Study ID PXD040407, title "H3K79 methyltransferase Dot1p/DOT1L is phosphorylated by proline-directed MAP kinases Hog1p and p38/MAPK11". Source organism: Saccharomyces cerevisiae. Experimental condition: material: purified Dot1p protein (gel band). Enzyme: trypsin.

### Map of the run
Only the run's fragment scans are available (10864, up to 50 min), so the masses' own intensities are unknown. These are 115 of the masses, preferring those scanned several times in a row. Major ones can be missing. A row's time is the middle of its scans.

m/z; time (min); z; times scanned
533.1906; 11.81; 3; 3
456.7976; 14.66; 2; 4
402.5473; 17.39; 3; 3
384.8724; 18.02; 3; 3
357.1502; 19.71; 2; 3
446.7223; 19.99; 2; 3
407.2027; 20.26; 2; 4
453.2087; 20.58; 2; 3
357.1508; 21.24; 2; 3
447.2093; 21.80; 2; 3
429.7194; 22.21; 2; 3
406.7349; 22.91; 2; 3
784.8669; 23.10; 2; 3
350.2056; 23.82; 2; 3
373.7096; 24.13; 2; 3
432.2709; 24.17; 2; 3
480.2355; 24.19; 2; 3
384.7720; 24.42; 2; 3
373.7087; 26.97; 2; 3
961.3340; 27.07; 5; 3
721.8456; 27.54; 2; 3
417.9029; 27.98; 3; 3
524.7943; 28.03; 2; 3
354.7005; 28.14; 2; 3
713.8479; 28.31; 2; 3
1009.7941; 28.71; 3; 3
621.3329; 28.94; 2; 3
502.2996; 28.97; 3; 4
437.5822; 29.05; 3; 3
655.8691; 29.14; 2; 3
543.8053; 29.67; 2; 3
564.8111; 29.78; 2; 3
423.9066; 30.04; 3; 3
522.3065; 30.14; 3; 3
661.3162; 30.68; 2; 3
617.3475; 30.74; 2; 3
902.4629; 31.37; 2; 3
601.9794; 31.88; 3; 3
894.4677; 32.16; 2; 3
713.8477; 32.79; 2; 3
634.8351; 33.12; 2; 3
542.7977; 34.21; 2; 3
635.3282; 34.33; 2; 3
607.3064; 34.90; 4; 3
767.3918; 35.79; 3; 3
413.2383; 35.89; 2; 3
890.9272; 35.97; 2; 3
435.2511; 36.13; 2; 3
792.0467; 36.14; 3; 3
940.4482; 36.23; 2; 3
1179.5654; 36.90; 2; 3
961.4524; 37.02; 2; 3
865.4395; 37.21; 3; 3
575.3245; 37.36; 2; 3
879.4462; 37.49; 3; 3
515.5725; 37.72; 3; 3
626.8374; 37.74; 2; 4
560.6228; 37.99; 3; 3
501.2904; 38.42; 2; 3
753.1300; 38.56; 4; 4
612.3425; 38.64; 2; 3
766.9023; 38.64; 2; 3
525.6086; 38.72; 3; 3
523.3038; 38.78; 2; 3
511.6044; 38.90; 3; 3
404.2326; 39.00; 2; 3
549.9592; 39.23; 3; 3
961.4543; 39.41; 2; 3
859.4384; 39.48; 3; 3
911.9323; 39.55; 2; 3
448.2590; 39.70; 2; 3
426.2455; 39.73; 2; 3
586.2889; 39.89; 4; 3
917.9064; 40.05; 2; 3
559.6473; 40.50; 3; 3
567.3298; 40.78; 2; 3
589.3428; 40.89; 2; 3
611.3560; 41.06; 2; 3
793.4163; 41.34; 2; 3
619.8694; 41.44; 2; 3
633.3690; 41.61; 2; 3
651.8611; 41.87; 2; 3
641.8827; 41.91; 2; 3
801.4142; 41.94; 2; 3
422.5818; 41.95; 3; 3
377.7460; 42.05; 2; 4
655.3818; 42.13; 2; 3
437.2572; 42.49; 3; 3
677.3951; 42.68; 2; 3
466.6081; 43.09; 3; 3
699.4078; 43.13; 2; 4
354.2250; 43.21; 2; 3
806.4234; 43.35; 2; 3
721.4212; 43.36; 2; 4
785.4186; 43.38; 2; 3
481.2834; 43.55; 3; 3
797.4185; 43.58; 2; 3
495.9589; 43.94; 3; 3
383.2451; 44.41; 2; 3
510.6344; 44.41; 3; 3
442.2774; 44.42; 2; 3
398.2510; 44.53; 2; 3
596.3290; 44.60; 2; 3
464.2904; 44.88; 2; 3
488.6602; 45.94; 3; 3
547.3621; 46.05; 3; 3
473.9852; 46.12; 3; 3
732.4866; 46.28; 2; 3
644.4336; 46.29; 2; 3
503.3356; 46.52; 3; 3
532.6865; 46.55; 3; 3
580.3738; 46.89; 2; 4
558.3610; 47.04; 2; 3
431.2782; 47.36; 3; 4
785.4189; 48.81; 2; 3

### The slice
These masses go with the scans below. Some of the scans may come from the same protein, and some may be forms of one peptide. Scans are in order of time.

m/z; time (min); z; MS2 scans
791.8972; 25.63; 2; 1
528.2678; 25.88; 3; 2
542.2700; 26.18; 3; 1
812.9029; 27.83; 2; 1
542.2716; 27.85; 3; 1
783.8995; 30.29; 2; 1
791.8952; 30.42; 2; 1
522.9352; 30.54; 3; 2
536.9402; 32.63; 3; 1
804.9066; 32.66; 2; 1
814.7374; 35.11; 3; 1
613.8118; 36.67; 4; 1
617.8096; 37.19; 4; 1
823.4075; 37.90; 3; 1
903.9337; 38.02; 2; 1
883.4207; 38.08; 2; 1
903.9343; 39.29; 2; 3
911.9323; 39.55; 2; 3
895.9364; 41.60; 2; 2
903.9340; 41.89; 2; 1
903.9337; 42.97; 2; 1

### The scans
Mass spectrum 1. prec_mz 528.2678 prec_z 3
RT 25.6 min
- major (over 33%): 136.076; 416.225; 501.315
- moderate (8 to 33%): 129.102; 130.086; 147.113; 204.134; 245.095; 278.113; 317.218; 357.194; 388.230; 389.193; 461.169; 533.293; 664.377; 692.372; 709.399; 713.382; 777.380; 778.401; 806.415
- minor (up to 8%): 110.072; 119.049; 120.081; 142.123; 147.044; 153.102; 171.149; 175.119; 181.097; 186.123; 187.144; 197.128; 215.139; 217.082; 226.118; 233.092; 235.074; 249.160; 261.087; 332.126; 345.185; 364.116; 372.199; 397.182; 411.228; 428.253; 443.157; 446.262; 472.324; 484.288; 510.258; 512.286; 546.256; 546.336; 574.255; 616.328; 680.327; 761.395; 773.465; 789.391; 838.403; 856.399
Peak annotations: 147.113 y(1)+, 204.134 y(2)+, 317.218 y(3)+, 446.262 y(4)+, 533.293 y(5)+, 680.327 y(6)+, 777.380 y(7)+, 389.193 y(7)++, 345.185 b(3)+, 416.225 b(4)+, 692.372 b(6)+, 806.415 b(7)+, 129.102 y(1)-H2O+, 130.086 y(1)-NH3+, 186.123 y(2)-H2O+, 428.253 y(4)-H2O+, 616.328 y(6)-CH4SO+, 713.382 y(7)-CH4SO+, 357.194 y(7)-CH4SO++, 512.286 b(5)-NH3+, 789.391 b(7)-NH3+, 388.230 a(4)+, 664.377 a(6)+, 217.082 internal SE, 235.074 internal M[+15.9949]S, 245.095 internal PM[+15.9949], 278.113 internal YN, 332.126 internal PM[+15.9949]S, 364.116 internal M[+15.9949]SE, 461.169 internal PM[+15.9949]SE, 574.255 internal PM[+15.9949]SEI, 136.076 imm(Y)
Sequences that fit:
* RSTAIYNPM[+15.9949]SEIGK (secure)
From: Histone-lysine N-methyltransferase, H3 lysine-79 specific (DOT1, Q04089)

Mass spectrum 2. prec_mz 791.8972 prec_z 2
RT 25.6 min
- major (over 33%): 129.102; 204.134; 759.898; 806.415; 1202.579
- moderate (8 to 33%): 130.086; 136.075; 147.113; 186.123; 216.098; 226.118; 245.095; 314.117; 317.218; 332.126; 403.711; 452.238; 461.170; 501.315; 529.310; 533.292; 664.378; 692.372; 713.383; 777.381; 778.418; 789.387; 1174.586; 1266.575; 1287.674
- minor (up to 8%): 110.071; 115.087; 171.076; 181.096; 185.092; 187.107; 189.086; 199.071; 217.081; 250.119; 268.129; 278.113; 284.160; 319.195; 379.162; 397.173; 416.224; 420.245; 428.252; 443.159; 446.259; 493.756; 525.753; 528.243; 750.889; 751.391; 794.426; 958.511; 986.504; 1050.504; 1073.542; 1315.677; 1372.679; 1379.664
Same neutral mass as scan 1, at another charge and at about the same time. Recurring here: scan 1's b(6)+, b(7)+, y(1)+, y(2)+, y(3)+, y(4)+, y(5)+ and y(7)+.
Peak annotations: 147.113 y(1)+, 204.134 y(2)+, 317.218 y(3)+, 446.259 y(4)+, 533.292 y(5)+, 777.381 y(7)+, 416.224 b(4)+, 529.310 b(5)+, 692.372 b(6)+, 806.415 b(7)+, 403.711 b(7)++, 452.238 b(8)++, 1050.504 b(9)+, 525.753 b(9)++, 1266.575 b(11)+, 1379.664 b(12)+, 129.102 y(1)-H2O+, 130.086 y(1)-NH3+, 186.123 y(2)-H2O+, 187.107 y(2)-NH3+, 428.252 y(4)-H2O+, 713.383 y(7)-CH4SO+, 789.387 b(7)-NH3+, 986.504 b(9)-CH4SO+, 1073.542 b(10)-CH4SO+, 1202.579 b(11)-CH4SO+, 1372.679 b(13)-CH4SO+, 501.315 a(5)+, 664.378 a(6)+, 778.418 a(7)+, 759.898 precursor-CH4SO++, 171.076 internal ST-H2O, 189.086 internal ST, 199.071 internal SE-H2O, 217.081 internal SE, 245.095 internal PM[+15.9949], 250.119 internal YN-CO, 278.113 internal YN, 314.117 internal PM[+15.9949]S-H2O, 332.126 internal PM[+15.9949]S, 461.170 internal PM[+15.9949]SE, 136.075 imm(Y)
Sequences that fit:
* RSTAIYNPM[+15.9949]SEIGK (secure)
From: Histone-lysine N-methyltransferase, H3 lysine-79 specific (DOT1, Q04089)

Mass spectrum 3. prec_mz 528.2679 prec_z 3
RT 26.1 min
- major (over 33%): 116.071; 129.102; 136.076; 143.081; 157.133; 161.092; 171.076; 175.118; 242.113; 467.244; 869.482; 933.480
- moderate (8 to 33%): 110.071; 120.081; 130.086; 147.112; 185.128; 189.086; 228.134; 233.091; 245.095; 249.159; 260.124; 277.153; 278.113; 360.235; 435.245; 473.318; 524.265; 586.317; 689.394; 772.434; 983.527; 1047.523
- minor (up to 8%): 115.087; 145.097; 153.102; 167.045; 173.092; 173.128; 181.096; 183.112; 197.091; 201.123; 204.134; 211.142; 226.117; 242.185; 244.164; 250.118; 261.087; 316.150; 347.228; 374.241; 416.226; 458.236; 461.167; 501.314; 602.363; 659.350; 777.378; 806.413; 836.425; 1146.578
Same neutral mass and time as scan 1, whose b(4)+, b(7)+, y(2)+ and y(7)+ recur. So this is probably the same peptide, although on its own this scan gives no match.
Peak annotations: no assignments
Sequences that fit: none found

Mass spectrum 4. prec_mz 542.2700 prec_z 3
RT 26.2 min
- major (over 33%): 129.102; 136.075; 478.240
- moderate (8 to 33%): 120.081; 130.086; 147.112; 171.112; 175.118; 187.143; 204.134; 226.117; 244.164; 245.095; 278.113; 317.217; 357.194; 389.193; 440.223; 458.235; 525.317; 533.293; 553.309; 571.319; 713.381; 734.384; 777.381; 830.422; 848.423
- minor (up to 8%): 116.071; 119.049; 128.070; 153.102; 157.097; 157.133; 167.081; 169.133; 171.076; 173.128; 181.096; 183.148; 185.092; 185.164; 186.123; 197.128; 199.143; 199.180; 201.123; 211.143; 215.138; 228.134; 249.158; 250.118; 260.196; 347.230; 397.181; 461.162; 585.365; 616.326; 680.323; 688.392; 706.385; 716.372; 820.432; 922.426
Relative to scan 1, this peptide measures about 42.01 Da heavier. Recurring here: scan 1's y(1)+, y(2)+, y(3)+, y(5)+, y(6)+, y(7)+ and y(7)++. Moved by the same mass: scan 1's b(4)+ to 458.235, b(6)+ to 734.384, b(7)+ to 848.423.
Peak annotations: 147.112 y(1)+, 204.134 y(2)+, 317.217 y(3)+, 533.293 y(5)+, 680.323 y(6)+, 777.381 y(7)+, 389.193 y(7)++, 458.235 b(4)+, 571.319 b(5)+, 734.384 b(6)+, 848.423 b(7)+, 129.102 y(1)-H2O+, 130.086 y(1)-NH3+, 186.123 y(2)-H2O+, 616.326 y(6)-CH4SO+, 713.381 y(7)-CH4SO+, 357.194 y(7)-CH4SO++, 440.223 b(4)-H2O+, 553.309 b(5)-H2O+, 716.372 b(6)-H2O+, 706.385 a(6)+, 820.432 a(7)+, 171.112 internal IG, 245.095 internal PM[+15.9949], 250.118 internal YN-CO, 278.113 internal YN, 136.075 imm(Y)
Sequences that fit:
* [+42.0106]-RSTAIYNPM[+15.9949]SEIGK (favoured)
From: Histone-lysine N-methyltransferase, H3 lysine-79 specific (DOT1, Q04089), if the peptide is right

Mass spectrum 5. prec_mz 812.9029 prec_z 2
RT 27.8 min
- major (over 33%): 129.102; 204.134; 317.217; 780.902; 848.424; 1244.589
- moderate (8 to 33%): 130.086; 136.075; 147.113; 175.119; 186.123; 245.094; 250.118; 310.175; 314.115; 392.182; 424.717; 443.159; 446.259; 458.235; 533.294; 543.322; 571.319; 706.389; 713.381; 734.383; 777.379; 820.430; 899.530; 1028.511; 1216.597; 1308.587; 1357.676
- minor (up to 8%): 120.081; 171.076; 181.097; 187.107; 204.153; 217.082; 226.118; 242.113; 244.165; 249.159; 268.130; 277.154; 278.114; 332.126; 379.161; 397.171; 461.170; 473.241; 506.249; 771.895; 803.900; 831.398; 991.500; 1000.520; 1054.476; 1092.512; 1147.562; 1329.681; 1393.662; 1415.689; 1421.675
Peak annotations: 147.113 y(1)+, 204.134 y(2)+, 317.217 y(3)+, 446.259 y(4)+, 533.294 y(5)+, 777.379 y(7)+, 1054.476 y(9)+, 458.235 b(4)+, 571.319 b(5)+, 734.383 b(6)+, 848.424 b(7)+, 424.717 b(7)++, 473.241 b(8)++, 1092.512 b(9)+, 1308.587 b(11)+, 1421.675 b(12)+, 129.102 y(1)-H2O+, 130.086 y(1)-NH3+, 186.123 y(2)-H2O+, 187.107 y(2)-NH3+, 713.381 y(7)-CH4SO+, 831.398 b(7)-NH3+, 1028.511 b(9)-CH4SO+, 1244.589 b(11)-CH4SO+, 1357.676 b(12)-CH4SO+, 543.322 a(5)+, 706.389 a(6)+, 820.430 a(7)+, 780.902 precursor-CH4SO++, 803.900 precursor-H2O++, 217.082 internal SE, 245.094 internal PM[+15.9949], 249.159 internal IY-CO, 250.118 internal YN-CO, 277.154 internal IY, 278.114 internal YN, 314.115 internal PM[+15.9949]S-H2O, 332.126 internal PM[+15.9949]S, 461.170 internal PM[+15.9949]SE, 136.075 imm(Y)
Sequences that fit:
* [+42.0106]-RSTAIYNPM[+15.9949]SEIGK (uncertain)
From: Histone-lysine N-methyltransferase, H3 lysine-79 specific (DOT1, Q04089), if the peptide is right

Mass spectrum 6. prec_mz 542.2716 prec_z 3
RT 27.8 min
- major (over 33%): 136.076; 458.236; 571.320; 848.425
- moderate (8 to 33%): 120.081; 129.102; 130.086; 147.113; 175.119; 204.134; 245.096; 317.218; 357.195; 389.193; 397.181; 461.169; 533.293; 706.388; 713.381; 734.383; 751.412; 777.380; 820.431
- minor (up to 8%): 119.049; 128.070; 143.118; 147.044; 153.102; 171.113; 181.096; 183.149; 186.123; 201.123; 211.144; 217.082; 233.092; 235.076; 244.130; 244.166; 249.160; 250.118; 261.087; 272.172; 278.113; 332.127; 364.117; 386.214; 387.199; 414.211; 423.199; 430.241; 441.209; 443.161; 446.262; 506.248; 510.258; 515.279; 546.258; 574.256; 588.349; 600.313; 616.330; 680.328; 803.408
Relative to scan 1, the neutral mass is about 42.01 Da heavier. Recurring here: that scan's y(1)+, y(2)+, y(3)+, y(4)+, y(5)+, y(6)+, y(7)+ and y(7)++. Moved by the same mass: that scan's b(3)+ to 387.199, b(4)+ to 458.236, b(6)+ to 734.383, b(7)+ to 848.425.
Peak annotations: 147.113 y(1)+, 204.134 y(2)+, 317.218 y(3)+, 446.262 y(4)+, 533.293 y(5)+, 680.328 y(6)+, 777.380 y(7)+, 389.193 y(7)++, 387.199 b(3)+, 458.236 b(4)+, 571.320 b(5)+, 734.383 b(6)+, 848.425 b(7)+, 129.102 y(1)-H2O+, 130.086 y(1)-NH3+, 186.123 y(2)-H2O+, 515.279 y(5)-H2O+, 616.330 y(6)-CH4SO+, 713.381 y(7)-CH4SO+, 357.195 y(7)-CH4SO++, 441.209 b(4)-NH3+, 430.241 a(4)+, 706.388 a(6)+, 820.431 a(7)+, 143.118 internal IG-CO, 171.113 internal IG, 217.082 internal SE, 235.076 internal M[+15.9949]S, 245.096 internal PM[+15.9949], 250.118 internal YN-CO, 278.113 internal YN, 332.127 internal PM[+15.9949]S, 364.117 internal M[+15.9949]SE, 461.169 internal PM[+15.9949]SE, 574.256 internal PM[+15.9949]SEI, 136.076 imm(Y)
Sequences that fit:
* [+42.0106]-RSTAIYNPM[+15.9949]SEIGK (probable)
From: Histone-lysine N-methyltransferase, H3 lysine-79 specific (DOT1, Q04089)

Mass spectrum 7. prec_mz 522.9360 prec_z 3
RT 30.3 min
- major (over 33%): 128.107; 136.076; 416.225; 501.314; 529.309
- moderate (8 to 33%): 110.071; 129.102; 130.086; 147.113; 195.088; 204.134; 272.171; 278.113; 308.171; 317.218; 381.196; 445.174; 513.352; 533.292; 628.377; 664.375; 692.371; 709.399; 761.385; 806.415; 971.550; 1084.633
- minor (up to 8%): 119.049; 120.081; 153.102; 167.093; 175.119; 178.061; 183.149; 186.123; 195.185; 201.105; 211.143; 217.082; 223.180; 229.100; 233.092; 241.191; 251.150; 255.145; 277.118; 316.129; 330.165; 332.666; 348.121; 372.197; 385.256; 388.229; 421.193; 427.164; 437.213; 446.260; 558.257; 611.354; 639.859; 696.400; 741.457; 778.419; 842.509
Relative to scan 2, the neutral mass is about 15.99 Da lighter. The peaks in common include that scan's b(5)+, b(6)+, b(7)+, y(1)+, y(2)+, y(3)+, y(4)+ and y(5)+. Moved by the same mass: scan 2's y(7)+ to 761.385.
Peak annotations: 147.113 y(1)+, 204.134 y(2)+, 317.218 y(3)+, 446.260 y(4)+, 533.292 y(5)+, 332.666 y(6)++, 761.385 y(7)+, 381.196 y(7)++, 416.225 b(4)+, 529.309 b(5)+, 692.371 b(6)+, 806.415 b(7)+, 129.102 y(1)-H2O+, 130.086 y(1)-NH3+, 186.123 y(2)-H2O+, 388.229 a(4)+, 501.314 a(5)+, 664.375 a(6)+, 778.419 a(7)+, 201.105 internal PM-CO, 217.082 internal SE, 229.100 internal PM, 278.113 internal YN, 316.129 internal PMS, 330.165 internal SEI, 348.121 internal MSE, 445.174 internal PMSE, 558.257 internal PMSEI, 136.076 imm(Y)
Sequences that fit:
* RSTAIYNPMSEIGK (secure)
From: Histone-lysine N-methyltransferase, H3 lysine-79 specific (DOT1, Q04089)

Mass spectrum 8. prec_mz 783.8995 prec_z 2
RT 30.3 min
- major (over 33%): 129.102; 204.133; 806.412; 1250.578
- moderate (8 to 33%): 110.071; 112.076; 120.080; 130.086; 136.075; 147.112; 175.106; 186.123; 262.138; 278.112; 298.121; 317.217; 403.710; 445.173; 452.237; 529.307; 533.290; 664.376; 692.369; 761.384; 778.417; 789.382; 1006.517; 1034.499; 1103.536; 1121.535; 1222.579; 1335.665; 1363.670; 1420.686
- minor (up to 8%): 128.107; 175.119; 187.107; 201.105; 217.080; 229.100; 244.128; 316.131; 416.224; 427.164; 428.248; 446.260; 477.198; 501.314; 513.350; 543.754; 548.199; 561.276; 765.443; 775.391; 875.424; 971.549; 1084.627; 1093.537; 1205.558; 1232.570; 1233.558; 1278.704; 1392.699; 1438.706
Same neutral mass as scan 7, in a different charge state and at about the same time. The peaks in common include scan 7's b(6)+, b(7)+, y(1)+, y(2)+, y(3)+, y(4)+, y(5)+ and y(7)+.
Peak annotations: 147.112 y(1)+, 204.133 y(2)+, 317.217 y(3)+, 446.260 y(4)+, 533.290 y(5)+, 761.384 y(7)+, 875.424 y(8)+, 416.224 b(4)+, 529.307 b(5)+, 692.369 b(6)+, 806.412 b(7)+, 403.710 b(7)++, 452.237 b(8)++, 1034.499 b(9)+, 1121.535 b(10)+, 561.276 b(10)++, 1250.578 b(11)+, 1363.670 b(12)+, 1420.686 b(13)+, 129.102 y(1)-H2O+, 130.086 y(1)-NH3+, 186.123 y(2)-H2O+, 187.107 y(2)-NH3+, 428.248 y(4)-H2O+, 789.382 b(7)-NH3+, 1103.536 b(10)-H2O+, 1232.570 b(11)-H2O+, 1233.558 b(11)-NH3+, 501.314 a(5)+, 664.376 a(6)+, 778.417 a(7)+, 1093.537 a(10)+, 1222.579 a(11)+, 1335.665 a(12)+, 775.391 precursor-NH3++, 201.105 internal PM-CO, 217.080 internal SE, 229.100 internal PM, 278.112 internal YN, 298.121 internal PMS-H2O, 316.131 internal PMS, 445.173 internal PMSE, 136.075 imm(Y)
Sequences that fit:
* RSTAIYNPMSEIGK (secure)
From: Histone-lysine N-methyltransferase, H3 lysine-79 specific (DOT1, Q04089)

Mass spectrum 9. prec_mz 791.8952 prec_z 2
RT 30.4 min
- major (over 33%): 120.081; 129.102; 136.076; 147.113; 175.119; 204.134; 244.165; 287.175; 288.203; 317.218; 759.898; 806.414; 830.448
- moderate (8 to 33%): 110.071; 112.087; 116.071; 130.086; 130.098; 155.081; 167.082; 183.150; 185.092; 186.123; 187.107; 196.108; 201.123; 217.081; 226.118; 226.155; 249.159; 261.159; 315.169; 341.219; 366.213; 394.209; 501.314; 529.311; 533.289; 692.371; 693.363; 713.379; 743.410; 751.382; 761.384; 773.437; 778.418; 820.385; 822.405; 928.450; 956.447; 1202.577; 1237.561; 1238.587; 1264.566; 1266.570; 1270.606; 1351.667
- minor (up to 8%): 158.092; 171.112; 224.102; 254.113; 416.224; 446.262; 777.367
The same precursor as scan 2, but 5 min later. Recurring here: scan 2's b(7)+, b(11)+, y(1)+, y(2)+, y(3)+, y(4)+, y(5)+ and y(7)+.
Peak annotations: 147.113 y(1)+, 204.134 y(2)+, 317.218 y(3)+, 446.262 y(4)+, 533.289 y(5)+, 777.367 y(7)+, 1238.587 y(11)+, 416.224 b(4)+, 529.311 b(5)+, 692.371 b(6)+, 806.414 b(7)+, 1266.570 b(11)+, 129.102 y(1)-H2O+, 130.086 y(1)-NH3+, 186.123 y(2)-H2O+, 187.107 y(2)-NH3+, 713.379 y(7)-CH4SO+, 1202.577 b(11)-CH4SO+, 501.314 a(5)+, 778.418 a(7)+, 759.898 precursor-CH4SO++, 112.087 imm(R-NH3), 136.076 imm(Y)
Sequences that fit:
* RSTAIYNPM[+15.9949]SEIGK (secure)
From: Histone-lysine N-methyltransferase, H3 lysine-79 specific (DOT1, Q04089)

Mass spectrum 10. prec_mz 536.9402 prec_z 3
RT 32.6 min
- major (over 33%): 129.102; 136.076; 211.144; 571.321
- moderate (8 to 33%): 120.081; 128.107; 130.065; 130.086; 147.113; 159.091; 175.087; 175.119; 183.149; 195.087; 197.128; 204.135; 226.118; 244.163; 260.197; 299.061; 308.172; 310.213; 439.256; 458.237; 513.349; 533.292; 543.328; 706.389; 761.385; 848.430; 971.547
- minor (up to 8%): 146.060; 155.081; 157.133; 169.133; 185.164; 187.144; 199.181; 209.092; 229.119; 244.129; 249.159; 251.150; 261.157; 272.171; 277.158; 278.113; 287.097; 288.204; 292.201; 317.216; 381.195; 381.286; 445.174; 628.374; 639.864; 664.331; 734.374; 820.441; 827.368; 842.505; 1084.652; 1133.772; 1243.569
Relative to scan 6, the neutral mass is about 15.99 Da lighter. The peaks in common include scan 6's b(4)+, b(5)+, b(6)+, b(7)+, y(1)+, y(2)+, y(3)+ and y(5)+. Shifted by that mass, divided by the ion's charge: scan 6's y(6)+ to 664.331, y(7)+ to 761.385, y(7)++ to 381.195.
Peak annotations: 147.113 y(1)+, 204.135 y(2)+, 317.216 y(3)+, 533.292 y(5)+, 664.331 y(6)+, 761.385 y(7)+, 381.195 y(7)++, 458.237 b(4)+, 571.321 b(5)+, 734.374 b(6)+, 848.430 b(7)+, 129.102 y(1)-H2O+, 130.086 y(1)-NH3+, 277.158 b(5)-H2O++, 543.328 a(5)+, 706.389 a(6)+, 445.174 internal PMSE, 136.076 imm(Y)
Sequences that fit:
* [+42.0106]-RSTAIYNPMSEIGK (favoured)
From: Histone-lysine N-methyltransferase, H3 lysine-79 specific (DOT1, Q04089), if the peptide is right

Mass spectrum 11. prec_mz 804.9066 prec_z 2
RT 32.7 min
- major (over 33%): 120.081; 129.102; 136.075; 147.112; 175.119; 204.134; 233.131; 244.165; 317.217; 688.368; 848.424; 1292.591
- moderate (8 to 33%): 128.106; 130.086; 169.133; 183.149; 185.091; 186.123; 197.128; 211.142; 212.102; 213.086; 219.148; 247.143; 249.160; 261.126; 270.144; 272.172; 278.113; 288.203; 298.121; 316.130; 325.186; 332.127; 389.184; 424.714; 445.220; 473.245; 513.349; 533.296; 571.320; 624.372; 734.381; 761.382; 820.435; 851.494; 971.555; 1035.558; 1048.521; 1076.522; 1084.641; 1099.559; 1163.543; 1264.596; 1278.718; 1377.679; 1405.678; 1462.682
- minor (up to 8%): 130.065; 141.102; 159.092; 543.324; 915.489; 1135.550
Peak annotations: no assignments
Sequences that fit: no confident match

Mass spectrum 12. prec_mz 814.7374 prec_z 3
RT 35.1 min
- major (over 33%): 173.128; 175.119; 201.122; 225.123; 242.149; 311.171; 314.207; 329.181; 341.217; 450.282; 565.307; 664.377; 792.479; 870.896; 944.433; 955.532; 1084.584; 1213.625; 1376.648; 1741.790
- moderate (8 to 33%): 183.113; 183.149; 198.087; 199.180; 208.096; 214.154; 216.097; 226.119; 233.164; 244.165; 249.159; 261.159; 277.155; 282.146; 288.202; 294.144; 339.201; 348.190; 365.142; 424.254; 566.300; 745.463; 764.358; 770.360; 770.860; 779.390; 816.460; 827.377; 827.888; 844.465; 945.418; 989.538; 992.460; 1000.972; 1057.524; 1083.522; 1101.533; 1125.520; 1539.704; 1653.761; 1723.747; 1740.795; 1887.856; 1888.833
Peak annotations: 175.119 y(1)+, 450.282 y(3)+, 565.307 y(4)+, 664.377 y(5)+, 792.479 y(6)+, 955.532 y(7)+, 1084.584 y(8)+, 1213.625 y(9)+, 1376.648 y(10)+, 1539.704 y(11)+, 770.360 y(11)++, 1653.761 y(12)+, 827.377 y(12)++, 1740.795 y(13)+, 870.896 y(13)++, 1887.856 y(14)+, 944.433 y(14)++, 1000.972 y(15)++, 1057.524 y(16)++, 242.149 b(2)+, 329.181 b(3)+, 1723.747 y(13)-NH3+, 992.460 y(15)-NH3++, 225.123 b(2)-NH3+, 311.171 b(3)-H2O+, 424.254 b(4)-H2O+, 214.154 a(2)+, 173.128 internal SI-CO, 183.113 internal SI-H2O, 198.087 internal QS-H2O, 201.122 internal SI, 216.097 internal QS, 233.164 internal LF-CO, 261.159 internal LF, 314.207 internal SIL, 348.190 internal LFS, 1741.790 y(13)+ M+1
Sequences that fit:
* LQSILFSNYM[+31.9898]EEYKVDFKR (probable)
From: Histone-lysine N-methyltransferase, H3 lysine-79 specific (DOT1, Q04089)

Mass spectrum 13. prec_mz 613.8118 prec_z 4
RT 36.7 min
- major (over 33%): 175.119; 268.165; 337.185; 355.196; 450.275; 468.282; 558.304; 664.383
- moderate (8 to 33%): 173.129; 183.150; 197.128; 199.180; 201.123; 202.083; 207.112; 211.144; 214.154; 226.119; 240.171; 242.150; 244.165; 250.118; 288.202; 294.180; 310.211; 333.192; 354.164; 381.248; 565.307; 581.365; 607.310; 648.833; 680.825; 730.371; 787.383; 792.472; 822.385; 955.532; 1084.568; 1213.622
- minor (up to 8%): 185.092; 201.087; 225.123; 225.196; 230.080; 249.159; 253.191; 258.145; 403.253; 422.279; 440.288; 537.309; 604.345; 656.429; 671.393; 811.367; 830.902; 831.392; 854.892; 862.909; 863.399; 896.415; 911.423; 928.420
Relative to scan 12, the neutral mass is about 10.03 Da heavier. The peaks in common include that scan's y(1)+, y(3)+, y(4)+, y(5)+, y(6)+, y(7)+, y(8)+ and y(9)+.
Peak annotations: 175.119 y(1)+, 450.275 y(3)+, 565.307 y(4)+, 664.383 y(5)+, 792.472 y(6)+, 955.532 y(7)+, 1084.568 y(8)+, 1213.622 y(9)+, 607.310 y(9)++, 680.825 y(10)++, 862.909 y(13)++, 268.165 b(2)+, 355.196 b(3)+, 468.282 b(4)+, 581.365 b(5)+, 648.833 y(10)-CH4SO++, 830.902 y(13)-CH4SO++, 337.185 b(3)-H2O+, 240.171 a(2)+, 440.288 a(4)+, 173.129 internal SI-CO, 201.123 internal SI, 202.083 internal SN
Sequences that fit:
* [+26.0157]-LQSILFSNYM[+15.9949]EEYKVDFKR (probable)
From: Histone-lysine N-methyltransferase, H3 lysine-79 specific (DOT1, Q04089)

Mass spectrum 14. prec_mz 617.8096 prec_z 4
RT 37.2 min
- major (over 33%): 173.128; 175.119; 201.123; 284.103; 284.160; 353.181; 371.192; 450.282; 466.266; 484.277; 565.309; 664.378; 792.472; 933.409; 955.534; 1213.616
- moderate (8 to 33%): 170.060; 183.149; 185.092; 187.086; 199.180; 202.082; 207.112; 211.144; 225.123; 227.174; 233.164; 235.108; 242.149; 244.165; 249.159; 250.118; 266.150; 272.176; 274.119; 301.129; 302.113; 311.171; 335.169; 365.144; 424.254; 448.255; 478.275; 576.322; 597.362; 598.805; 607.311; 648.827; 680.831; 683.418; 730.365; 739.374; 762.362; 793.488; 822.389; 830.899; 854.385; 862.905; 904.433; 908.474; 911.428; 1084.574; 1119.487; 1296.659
Relative to scan 13, this peptide measures about 15.99 Da heavier. Recurring here: that scan's y(5)+, y(6)+, y(7)+, y(8)+, y(9)+, y(9)++, y(10)++ and y(13)++. Moved by the same mass: that scan's b(2)+ to 284.160, b(3)+ to 371.192, b(4)+ to 484.277, b(5)+ to 597.362.
Peak annotations: 175.119 y(1)+, 450.282 y(3)+, 565.309 y(4)+, 664.378 y(5)+, 792.472 y(6)+, 955.534 y(7)+, 478.275 y(7)++, 1084.574 y(8)+, 1213.616 y(9)+, 607.311 y(9)++, 680.831 y(10)++, 762.362 y(11)++, 862.905 y(13)++, 284.160 b(2)+, 371.192 b(3)+, 484.277 b(4)+, 597.362 b(5)+, 598.805 y(9)-NH3++, 1296.659 y(10)-CH4SO+, 648.827 y(10)-CH4SO++, 730.365 y(11)-CH4SO++, 830.899 y(13)-CH4SO++, 854.385 y(13)-NH3++, 266.150 b(2)-H2O+, 353.181 b(3)-H2O+, 466.266 b(4)-H2O+, 173.128 internal SI-CO, 199.180 internal IL-CO, 201.123 internal SI, 202.082 internal SN, 207.112 internal FS-CO, 227.174 internal IL, 235.108 internal FS, 365.144 internal SNY
Sequences that fit:
* [+42.0106]-LQSILFSNYM[+15.9949]EEYKVDFKR (probable)
From: Histone-lysine N-methyltransferase, H3 lysine-79 specific (DOT1, Q04089)

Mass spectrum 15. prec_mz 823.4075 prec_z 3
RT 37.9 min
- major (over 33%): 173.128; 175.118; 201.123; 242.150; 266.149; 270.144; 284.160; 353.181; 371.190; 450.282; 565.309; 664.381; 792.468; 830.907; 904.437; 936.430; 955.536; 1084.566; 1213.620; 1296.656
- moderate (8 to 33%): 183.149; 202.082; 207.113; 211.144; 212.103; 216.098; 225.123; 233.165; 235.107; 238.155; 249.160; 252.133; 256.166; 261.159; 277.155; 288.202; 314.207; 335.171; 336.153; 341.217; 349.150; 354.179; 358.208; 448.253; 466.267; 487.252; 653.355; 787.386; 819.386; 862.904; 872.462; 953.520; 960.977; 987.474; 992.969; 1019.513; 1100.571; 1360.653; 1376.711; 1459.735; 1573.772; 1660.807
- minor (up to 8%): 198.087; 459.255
Same neutral mass as scan 14, in a different charge state. Shared peaks include scan 14's y(3)+, y(4)+, y(5)+, y(6)+, y(7)+, y(8)+, y(9)+ and y(13)++.
Peak annotations: 175.118 y(1)+, 450.282 y(3)+, 565.309 y(4)+, 664.381 y(5)+, 792.468 y(6)+, 955.536 y(7)+, 1084.566 y(8)+, 1213.620 y(9)+, 1360.653 y(10)+, 819.386 y(12)++, 862.904 y(13)++, 936.430 y(14)++, 992.969 y(15)++, 284.160 b(2)+, 371.190 b(3)+, 1296.656 y(10)-CH4SO+, 1573.772 y(12)-CH4SO+, 787.386 y(12)-CH4SO++, 904.437 y(14)-CH4SO++, 960.977 y(15)-CH4SO++, 266.149 b(2)-H2O+, 353.181 b(3)-H2O+, 466.267 b(4)-H2O+, 256.166 a(2)+, 173.128 internal SI-CO, 198.087 internal QS-H2O, 201.123 internal SI, 202.082 internal SN, 207.113 internal FS-CO, 216.098 internal QS, 233.165 internal LF-CO, 235.107 internal FS, 261.159 internal LF, 314.207 internal SIL, 349.150 internal FSN
Sequences that fit:
* [+42.0106]-LQSILFSNYM[+15.9949]EEYKVDFKR (favoured)
From: Histone-lysine N-methyltransferase, H3 lysine-79 specific (DOT1, Q04089), if the peptide is right

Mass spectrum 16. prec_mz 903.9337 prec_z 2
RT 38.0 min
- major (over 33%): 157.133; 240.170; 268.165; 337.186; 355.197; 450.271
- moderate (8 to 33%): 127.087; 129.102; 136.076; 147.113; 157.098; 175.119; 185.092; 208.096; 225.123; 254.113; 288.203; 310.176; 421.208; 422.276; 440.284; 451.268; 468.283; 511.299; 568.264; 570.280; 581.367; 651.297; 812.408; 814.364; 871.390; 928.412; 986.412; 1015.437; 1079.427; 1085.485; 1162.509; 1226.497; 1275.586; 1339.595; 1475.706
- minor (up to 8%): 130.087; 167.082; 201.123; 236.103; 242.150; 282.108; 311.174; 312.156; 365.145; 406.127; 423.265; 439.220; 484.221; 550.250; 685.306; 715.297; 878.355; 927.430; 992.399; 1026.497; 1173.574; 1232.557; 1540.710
Compared with scan 13, the neutral mass is about 645.37 Da lighter. The peaks in common include that scan's b(2)+, b(3)+, b(4)+ and b(5)+. Shifted by that mass: that scan's y(7)+ to 310.176 (y(2)+ here), y(9)+ to 568.264 (y(4)+ here).
Peak annotations: 147.113 y(1)+, 310.176 y(2)+, 439.220 y(3)+, 568.264 y(4)+, 715.297 y(5)+, 878.355 y(6)+, 992.399 y(7)+, 1079.427 y(8)+, 1226.497 y(9)+, 1339.595 y(10)+, 268.165 b(2)+, 355.197 b(3)+, 468.283 b(4)+, 581.367 b(5)+, 129.102 y(1)-H2O+, 130.087 y(1)-NH3+, 421.208 y(3)-H2O+, 550.250 y(4)-H2O+, 651.297 y(5)-CH4SO+, 814.364 y(6)-CH4SO+, 1015.437 y(8)-CH4SO+, 1162.509 y(9)-CH4SO+, 1275.586 y(10)-CH4SO+, 1475.706 y(12)-CH4SO+, 337.186 b(3)-H2O+, 450.271 b(4)-H2O+, 240.170 a(2)+, 440.284 a(4)+, 201.123 internal SI, 365.145 internal SNY, 406.127 internal M[+15.9949]EE, 136.076 imm(Y)
Sequences that fit:
* [+26.0157]-LQSILFSNYM[+15.9949]EEYK (probable)
From: Histone-lysine N-methyltransferase, H3 lysine-79 specific (DOT1, Q04089)

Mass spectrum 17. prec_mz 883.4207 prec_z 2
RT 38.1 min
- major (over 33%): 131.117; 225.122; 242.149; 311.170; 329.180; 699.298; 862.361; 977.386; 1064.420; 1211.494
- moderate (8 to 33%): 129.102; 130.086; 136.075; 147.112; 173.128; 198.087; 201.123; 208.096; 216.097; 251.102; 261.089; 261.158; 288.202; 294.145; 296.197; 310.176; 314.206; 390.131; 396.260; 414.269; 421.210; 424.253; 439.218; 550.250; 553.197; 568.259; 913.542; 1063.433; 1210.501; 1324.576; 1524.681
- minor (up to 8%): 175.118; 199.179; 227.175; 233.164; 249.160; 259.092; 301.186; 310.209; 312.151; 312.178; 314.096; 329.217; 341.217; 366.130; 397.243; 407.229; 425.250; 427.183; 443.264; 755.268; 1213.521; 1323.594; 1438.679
Against scan 16, this peptide measures about 41.03 Da lighter. Shared peaks include scan 16's y(1)+, y(2)+, y(3)+ and y(4)+.
Peak annotations: 147.112 y(1)+, 310.176 y(2)+, 439.218 y(3)+, 568.259 y(4)+, 699.298 y(5)+, 862.361 y(6)+, 977.386 y(7)+, 1064.420 y(8)+, 1211.494 y(9)+, 1324.576 y(10)+, 1524.681 y(12)+, 242.149 b(2)+, 329.180 b(3)+, 129.102 y(1)-H2O+, 130.086 y(1)-NH3+, 421.210 y(3)-H2O+, 550.250 y(4)-H2O+, 225.122 b(2)-NH3+, 311.170 b(3)-H2O+, 312.151 b(3)-NH3+, 424.253 b(4)-H2O+, 301.186 a(3)+, 173.128 internal SI-CO, 198.087 internal QS-H2O, 199.179 internal IL-CO, 201.123 internal SI, 216.097 internal QS, 227.175 internal IL, 233.164 internal LF-CO, 259.092 internal EE, 261.089 internal ME, 261.158 internal LF, 296.197 internal SIL-H2O, 314.206 internal SIL, 366.130 internal SN[+0.9840]Y, 390.131 internal MEE, 553.197 internal YMEE, 136.075 imm(Y)
Sequences that fit:
* LQSILFSN[+0.9840]YMEEYK (secure)
From: Histone-lysine N-methyltransferase, H3 lysine-79 specific (DOT1, Q04089)

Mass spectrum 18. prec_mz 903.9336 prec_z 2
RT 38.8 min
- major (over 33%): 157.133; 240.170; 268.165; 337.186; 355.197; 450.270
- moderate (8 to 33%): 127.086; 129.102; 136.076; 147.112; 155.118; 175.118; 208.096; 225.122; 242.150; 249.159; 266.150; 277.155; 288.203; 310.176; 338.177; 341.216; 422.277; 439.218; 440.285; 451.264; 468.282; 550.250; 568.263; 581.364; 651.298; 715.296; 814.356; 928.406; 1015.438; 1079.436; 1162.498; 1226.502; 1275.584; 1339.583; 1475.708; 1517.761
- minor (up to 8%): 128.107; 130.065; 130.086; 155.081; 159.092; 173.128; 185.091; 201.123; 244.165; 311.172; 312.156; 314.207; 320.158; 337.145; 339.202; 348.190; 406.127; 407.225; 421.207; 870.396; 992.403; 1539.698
Same precursor as scan 16. Shared peaks include that scan's y(2)+, y(3)+, y(4)+, y(5)+, y(7)+, y(8)+, y(9)+ and y(10)+.
Peak annotations: 147.112 y(1)+, 310.176 y(2)+, 439.218 y(3)+, 568.263 y(4)+, 715.296 y(5)+, 992.403 y(7)+, 1079.436 y(8)+, 1226.502 y(9)+, 1339.583 y(10)+, 1539.698 y(12)+, 268.165 b(2)+, 355.197 b(3)+, 468.282 b(4)+, 581.364 b(5)+, 129.102 y(1)-H2O+, 130.086 y(1)-NH3+, 421.207 y(3)-H2O+, 550.250 y(4)-H2O+, 651.298 y(5)-CH4SO+, 814.356 y(6)-CH4SO+, 928.406 y(7)-CH4SO+, 1015.438 y(8)-CH4SO+, 1162.498 y(9)-CH4SO+, 1275.584 y(10)-CH4SO+, 1475.708 y(12)-CH4SO+, 337.186 b(3)-H2O+, 450.270 b(4)-H2O+, 240.170 a(2)+, 440.285 a(4)+, 173.128 internal SI-CO, 201.123 internal SI, 314.207 internal SIL, 348.190 internal LFS, 406.127 internal M[+15.9949]EE, 136.076 imm(Y)
Sequences that fit:
* [+26.0157]-LQSILFSNYM[+15.9949]EEYK (probable)
From: Histone-lysine N-methyltransferase, H3 lysine-79 specific (DOT1, Q04089)

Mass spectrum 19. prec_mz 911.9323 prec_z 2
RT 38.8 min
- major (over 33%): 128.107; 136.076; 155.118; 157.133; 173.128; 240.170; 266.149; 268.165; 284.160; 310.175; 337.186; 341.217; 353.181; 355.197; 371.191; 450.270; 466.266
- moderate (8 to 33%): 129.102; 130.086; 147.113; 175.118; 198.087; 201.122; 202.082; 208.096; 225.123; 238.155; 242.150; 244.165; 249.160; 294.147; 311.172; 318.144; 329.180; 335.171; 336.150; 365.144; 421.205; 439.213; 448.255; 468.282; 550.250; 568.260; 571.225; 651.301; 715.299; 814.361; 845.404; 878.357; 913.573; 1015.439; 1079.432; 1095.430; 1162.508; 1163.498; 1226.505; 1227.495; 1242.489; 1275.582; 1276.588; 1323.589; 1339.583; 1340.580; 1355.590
Against scan 14, this peptide measures about 645.36 Da lighter. Shared peaks include scan 14's b(2)+ and b(3)+. Shifted by that mass: that scan's y(6)+ to 147.113 (y(1)+ here), y(7)+ to 310.175 (y(2)+ here), y(8)+ to 439.213 (y(3)+ here), y(9)+ to 568.260 (y(4)+ here).
Peak annotations: 147.113 y(1)+, 310.175 y(2)+, 439.213 y(3)+, 568.260 y(4)+, 715.299 y(5)+, 878.357 y(6)+, 1079.432 y(8)+, 1226.505 y(9)+, 1339.583 y(10)+, 284.160 b(2)+, 371.191 b(3)+, 129.102 y(1)-H2O+, 130.086 y(1)-NH3+, 421.205 y(3)-H2O+, 550.250 y(4)-H2O+, 651.301 y(5)-CH4SO+, 814.361 y(6)-CH4SO+, 1015.439 y(8)-CH4SO+, 1162.508 y(9)-CH4SO+, 1275.582 y(10)-CH4SO+, 266.149 b(2)-H2O+, 353.181 b(3)-H2O+, 466.266 b(4)-H2O+, 128.107 a(1)+, 311.172 internal QSI-H2O, 329.180 internal QSI, 365.144 internal SNY, 136.076 imm(Y), 1276.588 y(10)-CH4SO+ M+1, 1340.580 y(10)+ M+1
Sequences that fit:
* [+42.0106]-LQSILFSNYM[+15.9949]EEYK (probable)
From: Histone-lysine N-methyltransferase, H3 lysine-79 specific (DOT1, Q04089)

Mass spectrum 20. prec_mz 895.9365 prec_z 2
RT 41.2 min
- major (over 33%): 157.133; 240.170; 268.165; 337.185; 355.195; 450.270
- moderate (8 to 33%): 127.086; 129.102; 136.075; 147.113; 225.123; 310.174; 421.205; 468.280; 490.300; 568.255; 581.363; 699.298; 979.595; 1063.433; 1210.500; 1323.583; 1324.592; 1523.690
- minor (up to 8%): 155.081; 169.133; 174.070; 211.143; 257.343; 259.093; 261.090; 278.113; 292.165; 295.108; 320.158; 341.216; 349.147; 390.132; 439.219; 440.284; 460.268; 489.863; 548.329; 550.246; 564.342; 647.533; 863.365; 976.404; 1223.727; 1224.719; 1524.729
Relative to scan 18, the neutral mass is about 15.99 Da lighter. Shared peaks include scan 18's b(2)+, b(3)+, b(4)+, b(5)+, y(1)+, y(2)+, y(3)+ and y(4)+. Moved by the same mass: scan 18's y(5)+ to 699.298, y(7)+ to 976.404, y(8)+ to 1063.433, y(9)+ to 1210.500, y(10)+ to 1323.583.
Peak annotations: 147.113 y(1)+, 310.174 y(2)+, 439.219 y(3)+, 568.255 y(4)+, 699.298 y(5)+, 976.404 y(7)+, 1063.433 y(8)+, 1210.500 y(9)+, 1323.583 y(10)+, 1523.690 y(12)+, 268.165 b(2)+, 355.195 b(3)+, 468.280 b(4)+, 581.363 b(5)+, 129.102 y(1)-H2O+, 292.165 y(2)-H2O+, 421.205 y(3)-H2O+, 550.246 y(4)-H2O+, 337.185 b(3)-H2O+, 450.270 b(4)-H2O+, 564.342 b(5)-NH3+, 240.170 a(2)+, 440.284 a(4)+, 259.093 internal EE, 261.090 internal ME, 278.113 internal NY, 295.108 internal YM, 349.147 internal FSN, 390.132 internal MEE, 136.075 imm(Y), 1324.592 y(10)+ M+1
Sequences that fit:
* [+26.0157]-LQSILFSNYMEEYK (probable)
From: Histone-lysine N-methyltransferase, H3 lysine-79 specific (DOT1, Q04089)

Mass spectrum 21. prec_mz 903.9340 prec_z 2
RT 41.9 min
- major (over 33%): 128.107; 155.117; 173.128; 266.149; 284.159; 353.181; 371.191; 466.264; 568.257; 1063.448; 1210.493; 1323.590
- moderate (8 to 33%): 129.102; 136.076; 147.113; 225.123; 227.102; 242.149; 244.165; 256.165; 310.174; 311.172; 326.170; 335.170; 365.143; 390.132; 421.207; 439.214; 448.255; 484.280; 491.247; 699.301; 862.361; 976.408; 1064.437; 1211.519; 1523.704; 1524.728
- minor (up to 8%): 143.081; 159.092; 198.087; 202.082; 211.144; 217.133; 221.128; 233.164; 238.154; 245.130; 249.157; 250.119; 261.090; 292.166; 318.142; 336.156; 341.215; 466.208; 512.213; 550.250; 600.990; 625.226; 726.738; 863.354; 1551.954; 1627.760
Relative to scan 19, this peptide measures about 16.00 Da lighter. Shared peaks include that scan's b(2)+, b(3)+, y(1)+, y(2)+, y(3)+ and y(4)+. Shifted by that mass: scan 19's y(5)+ to 699.301, y(6)+ to 862.361, y(8)+ to 1063.448, y(9)+ to 1210.493, y(10)+ to 1323.590.
Peak annotations: 147.113 y(1)+, 310.174 y(2)+, 439.214 y(3)+, 568.257 y(4)+, 699.301 y(5)+, 862.361 y(6)+, 976.408 y(7)+, 1063.448 y(8)+, 1210.493 y(9)+, 1323.590 y(10)+, 1523.704 y(12)+, 284.159 b(2)+, 371.191 b(3)+, 484.280 b(4)+, 129.102 y(1)-H2O+, 292.166 y(2)-H2O+, 421.207 y(3)-H2O+, 550.250 y(4)-H2O+, 266.149 b(2)-H2O+, 353.181 b(3)-H2O+, 466.264 b(4)-H2O+, 128.107 a(1)+, 256.165 a(2)+, 202.082 internal SN, 261.090 internal ME, 365.143 internal SNY, 390.132 internal MEE, 512.213 internal FSNY, 136.076 imm(Y)
Sequences that fit:
* [+42.0106]-LQSILFSNYMEEYK (probable)
From: Histone-lysine N-methyltransferase, H3 lysine-79 specific (DOT1, Q04089)

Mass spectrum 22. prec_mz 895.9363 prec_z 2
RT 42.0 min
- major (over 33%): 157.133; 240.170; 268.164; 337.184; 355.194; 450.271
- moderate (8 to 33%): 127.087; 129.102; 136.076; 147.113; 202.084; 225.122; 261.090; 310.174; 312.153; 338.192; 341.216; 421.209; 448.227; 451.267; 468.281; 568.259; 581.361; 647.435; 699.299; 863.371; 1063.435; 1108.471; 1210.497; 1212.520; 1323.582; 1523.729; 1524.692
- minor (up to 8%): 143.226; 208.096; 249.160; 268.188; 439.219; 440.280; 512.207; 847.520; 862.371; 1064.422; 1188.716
Same precursor as scan 20. Shared peaks include scan 20's y(1)+, y(2)+, y(3)+, y(4)+, y(5)+, y(8)+, y(9)+ and y(10)+.
Peak annotations: 147.113 y(1)+, 310.174 y(2)+, 439.219 y(3)+, 568.259 y(4)+, 699.299 y(5)+, 862.371 y(6)+, 1063.435 y(8)+, 1210.497 y(9)+, 1323.582 y(10)+, 1523.729 y(12)+, 268.164 b(2)+, 355.194 b(3)+, 468.281 b(4)+, 581.361 b(5)+, 129.102 y(1)-H2O+, 421.209 y(3)-H2O+, 337.184 b(3)-H2O+, 450.271 b(4)-H2O+, 240.170 a(2)+, 261.090 internal ME, 136.076 imm(Y)
Sequences that fit:
* [+26.0157]-LQSILFSNYMEEYK (probable)
From: Histone-lysine N-methyltransferase, H3 lysine-79 specific (DOT1, Q04089)

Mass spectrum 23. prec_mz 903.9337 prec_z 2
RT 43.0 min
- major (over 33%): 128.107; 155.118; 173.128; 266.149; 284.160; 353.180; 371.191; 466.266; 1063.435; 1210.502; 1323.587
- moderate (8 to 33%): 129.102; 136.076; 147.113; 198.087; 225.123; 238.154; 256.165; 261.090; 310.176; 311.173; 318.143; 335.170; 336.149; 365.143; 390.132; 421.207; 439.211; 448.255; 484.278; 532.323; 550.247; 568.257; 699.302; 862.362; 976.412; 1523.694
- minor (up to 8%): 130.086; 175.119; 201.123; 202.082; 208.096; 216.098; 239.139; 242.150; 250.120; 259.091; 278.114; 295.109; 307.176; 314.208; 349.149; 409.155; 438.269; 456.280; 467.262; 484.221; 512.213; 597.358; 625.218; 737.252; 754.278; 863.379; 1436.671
The same precursor as scan 21. Recurring here: that scan's y(4)+, y(5)+, y(6)+, y(7)+, y(8)+, y(9)+, y(10)+ and y(12)+.
Peak annotations: 147.113 y(1)+, 310.176 y(2)+, 568.257 y(4)+, 699.302 y(5)+, 862.362 y(6)+, 976.412 y(7)+, 1063.435 y(8)+, 1210.502 y(9)+, 1323.587 y(10)+, 1436.671 y(11)+, 1523.694 y(12)+, 284.160 b(2)+, 371.191 b(3)+, 484.278 b(4)+, 597.358 b(5)+, 129.102 y(1)-H2O+, 130.086 y(1)-NH3+, 421.207 y(3)-H2O+, 550.247 y(4)-H2O+, 266.149 b(2)-H2O+, 353.180 b(3)-H2O+, 466.266 b(4)-H2O+, 128.107 a(1)+, 256.165 a(2)+, 456.280 a(4)+, 173.128 internal SI-CO, 198.087 internal QS-H2O, 201.123 internal SI, 202.082 internal SN, 216.098 internal QS, 250.120 internal NY-CO, 259.091 internal EE, 261.090 internal ME, 278.114 internal NY, 295.109 internal YM, 314.208 internal SIL, 349.149 internal FSN, 365.143 internal SNY, 390.132 internal MEE, 409.155 internal NYM, 512.213 internal FSNY, 136.076 imm(Y)
Sequences that fit:
* [+42.0106]-LQSILFSNYMEEYK (probable)
From: Histone-lysine N-methyltransferase, H3 lysine-79 specific (DOT1, Q04089)

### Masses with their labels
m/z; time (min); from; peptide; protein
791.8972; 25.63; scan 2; RSTAIYNPM[+15.9949]SEIGK; DOT1
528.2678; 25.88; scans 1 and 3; RSTAIYNPM[+15.9949]SEIGK; DOT1
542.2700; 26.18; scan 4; [+42.0106]-RSTAIYNPM[+15.9949]SEIGK (uncertain); DOT1, if the peptide is right
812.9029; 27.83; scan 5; [+42.0106]-RSTAIYNPM[+15.9949]SEIGK (only a guess); DOT1, if the peptide is right
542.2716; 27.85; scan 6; [+42.0106]-RSTAIYNPM[+15.9949]SEIGK; DOT1
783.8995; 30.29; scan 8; RSTAIYNPMSEIGK; DOT1
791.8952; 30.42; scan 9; RSTAIYNPM[+15.9949]SEIGK; DOT1
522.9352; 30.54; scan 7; RSTAIYNPMSEIGK; DOT1
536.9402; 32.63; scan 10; [+42.0106]-RSTAIYNPMSEIGK (uncertain); DOT1, if the peptide is right
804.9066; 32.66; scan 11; unassigned; -
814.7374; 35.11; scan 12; LQSILFSNYM[+31.9898]EEYKVDFKR; DOT1
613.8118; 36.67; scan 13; [+26.0157]-LQSILFSNYM[+15.9949]EEYKVDFKR; DOT1
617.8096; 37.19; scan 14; [+42.0106]-LQSILFSNYM[+15.9949]EEYKVDFKR; DOT1
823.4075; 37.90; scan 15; [+42.0106]-LQSILFSNYM[+15.9949]EEYKVDFKR (uncertain); DOT1, if the peptide is right
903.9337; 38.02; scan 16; [+26.0157]-LQSILFSNYM[+15.9949]EEYK; DOT1
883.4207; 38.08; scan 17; LQSILFSN[+0.9840]YMEEYK; DOT1
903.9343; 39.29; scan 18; [+26.0157]-LQSILFSNYM[+15.9949]EEYK; DOT1
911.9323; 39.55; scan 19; [+42.0106]-LQSILFSNYM[+15.9949]EEYK; DOT1
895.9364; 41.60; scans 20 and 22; [+26.0157]-LQSILFSNYMEEYK; DOT1
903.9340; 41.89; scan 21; [+42.0106]-LQSILFSNYMEEYK; DOT1
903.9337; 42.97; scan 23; [+42.0106]-LQSILFSNYMEEYK; DOT1

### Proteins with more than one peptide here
- Scans 1, 2, 6, 7, 8, 9, 12, 13, 14, 16, 17, 18, 19, 20, 21, 22 and 23: 3 peptides of Histone-lysine N-methyltransferase, H3 lysine-79 specific (DOT1, Q04089). These scans cover residues 239-270 of its 582 residues. Scans 4, 5, 10 and 15 may belong here too.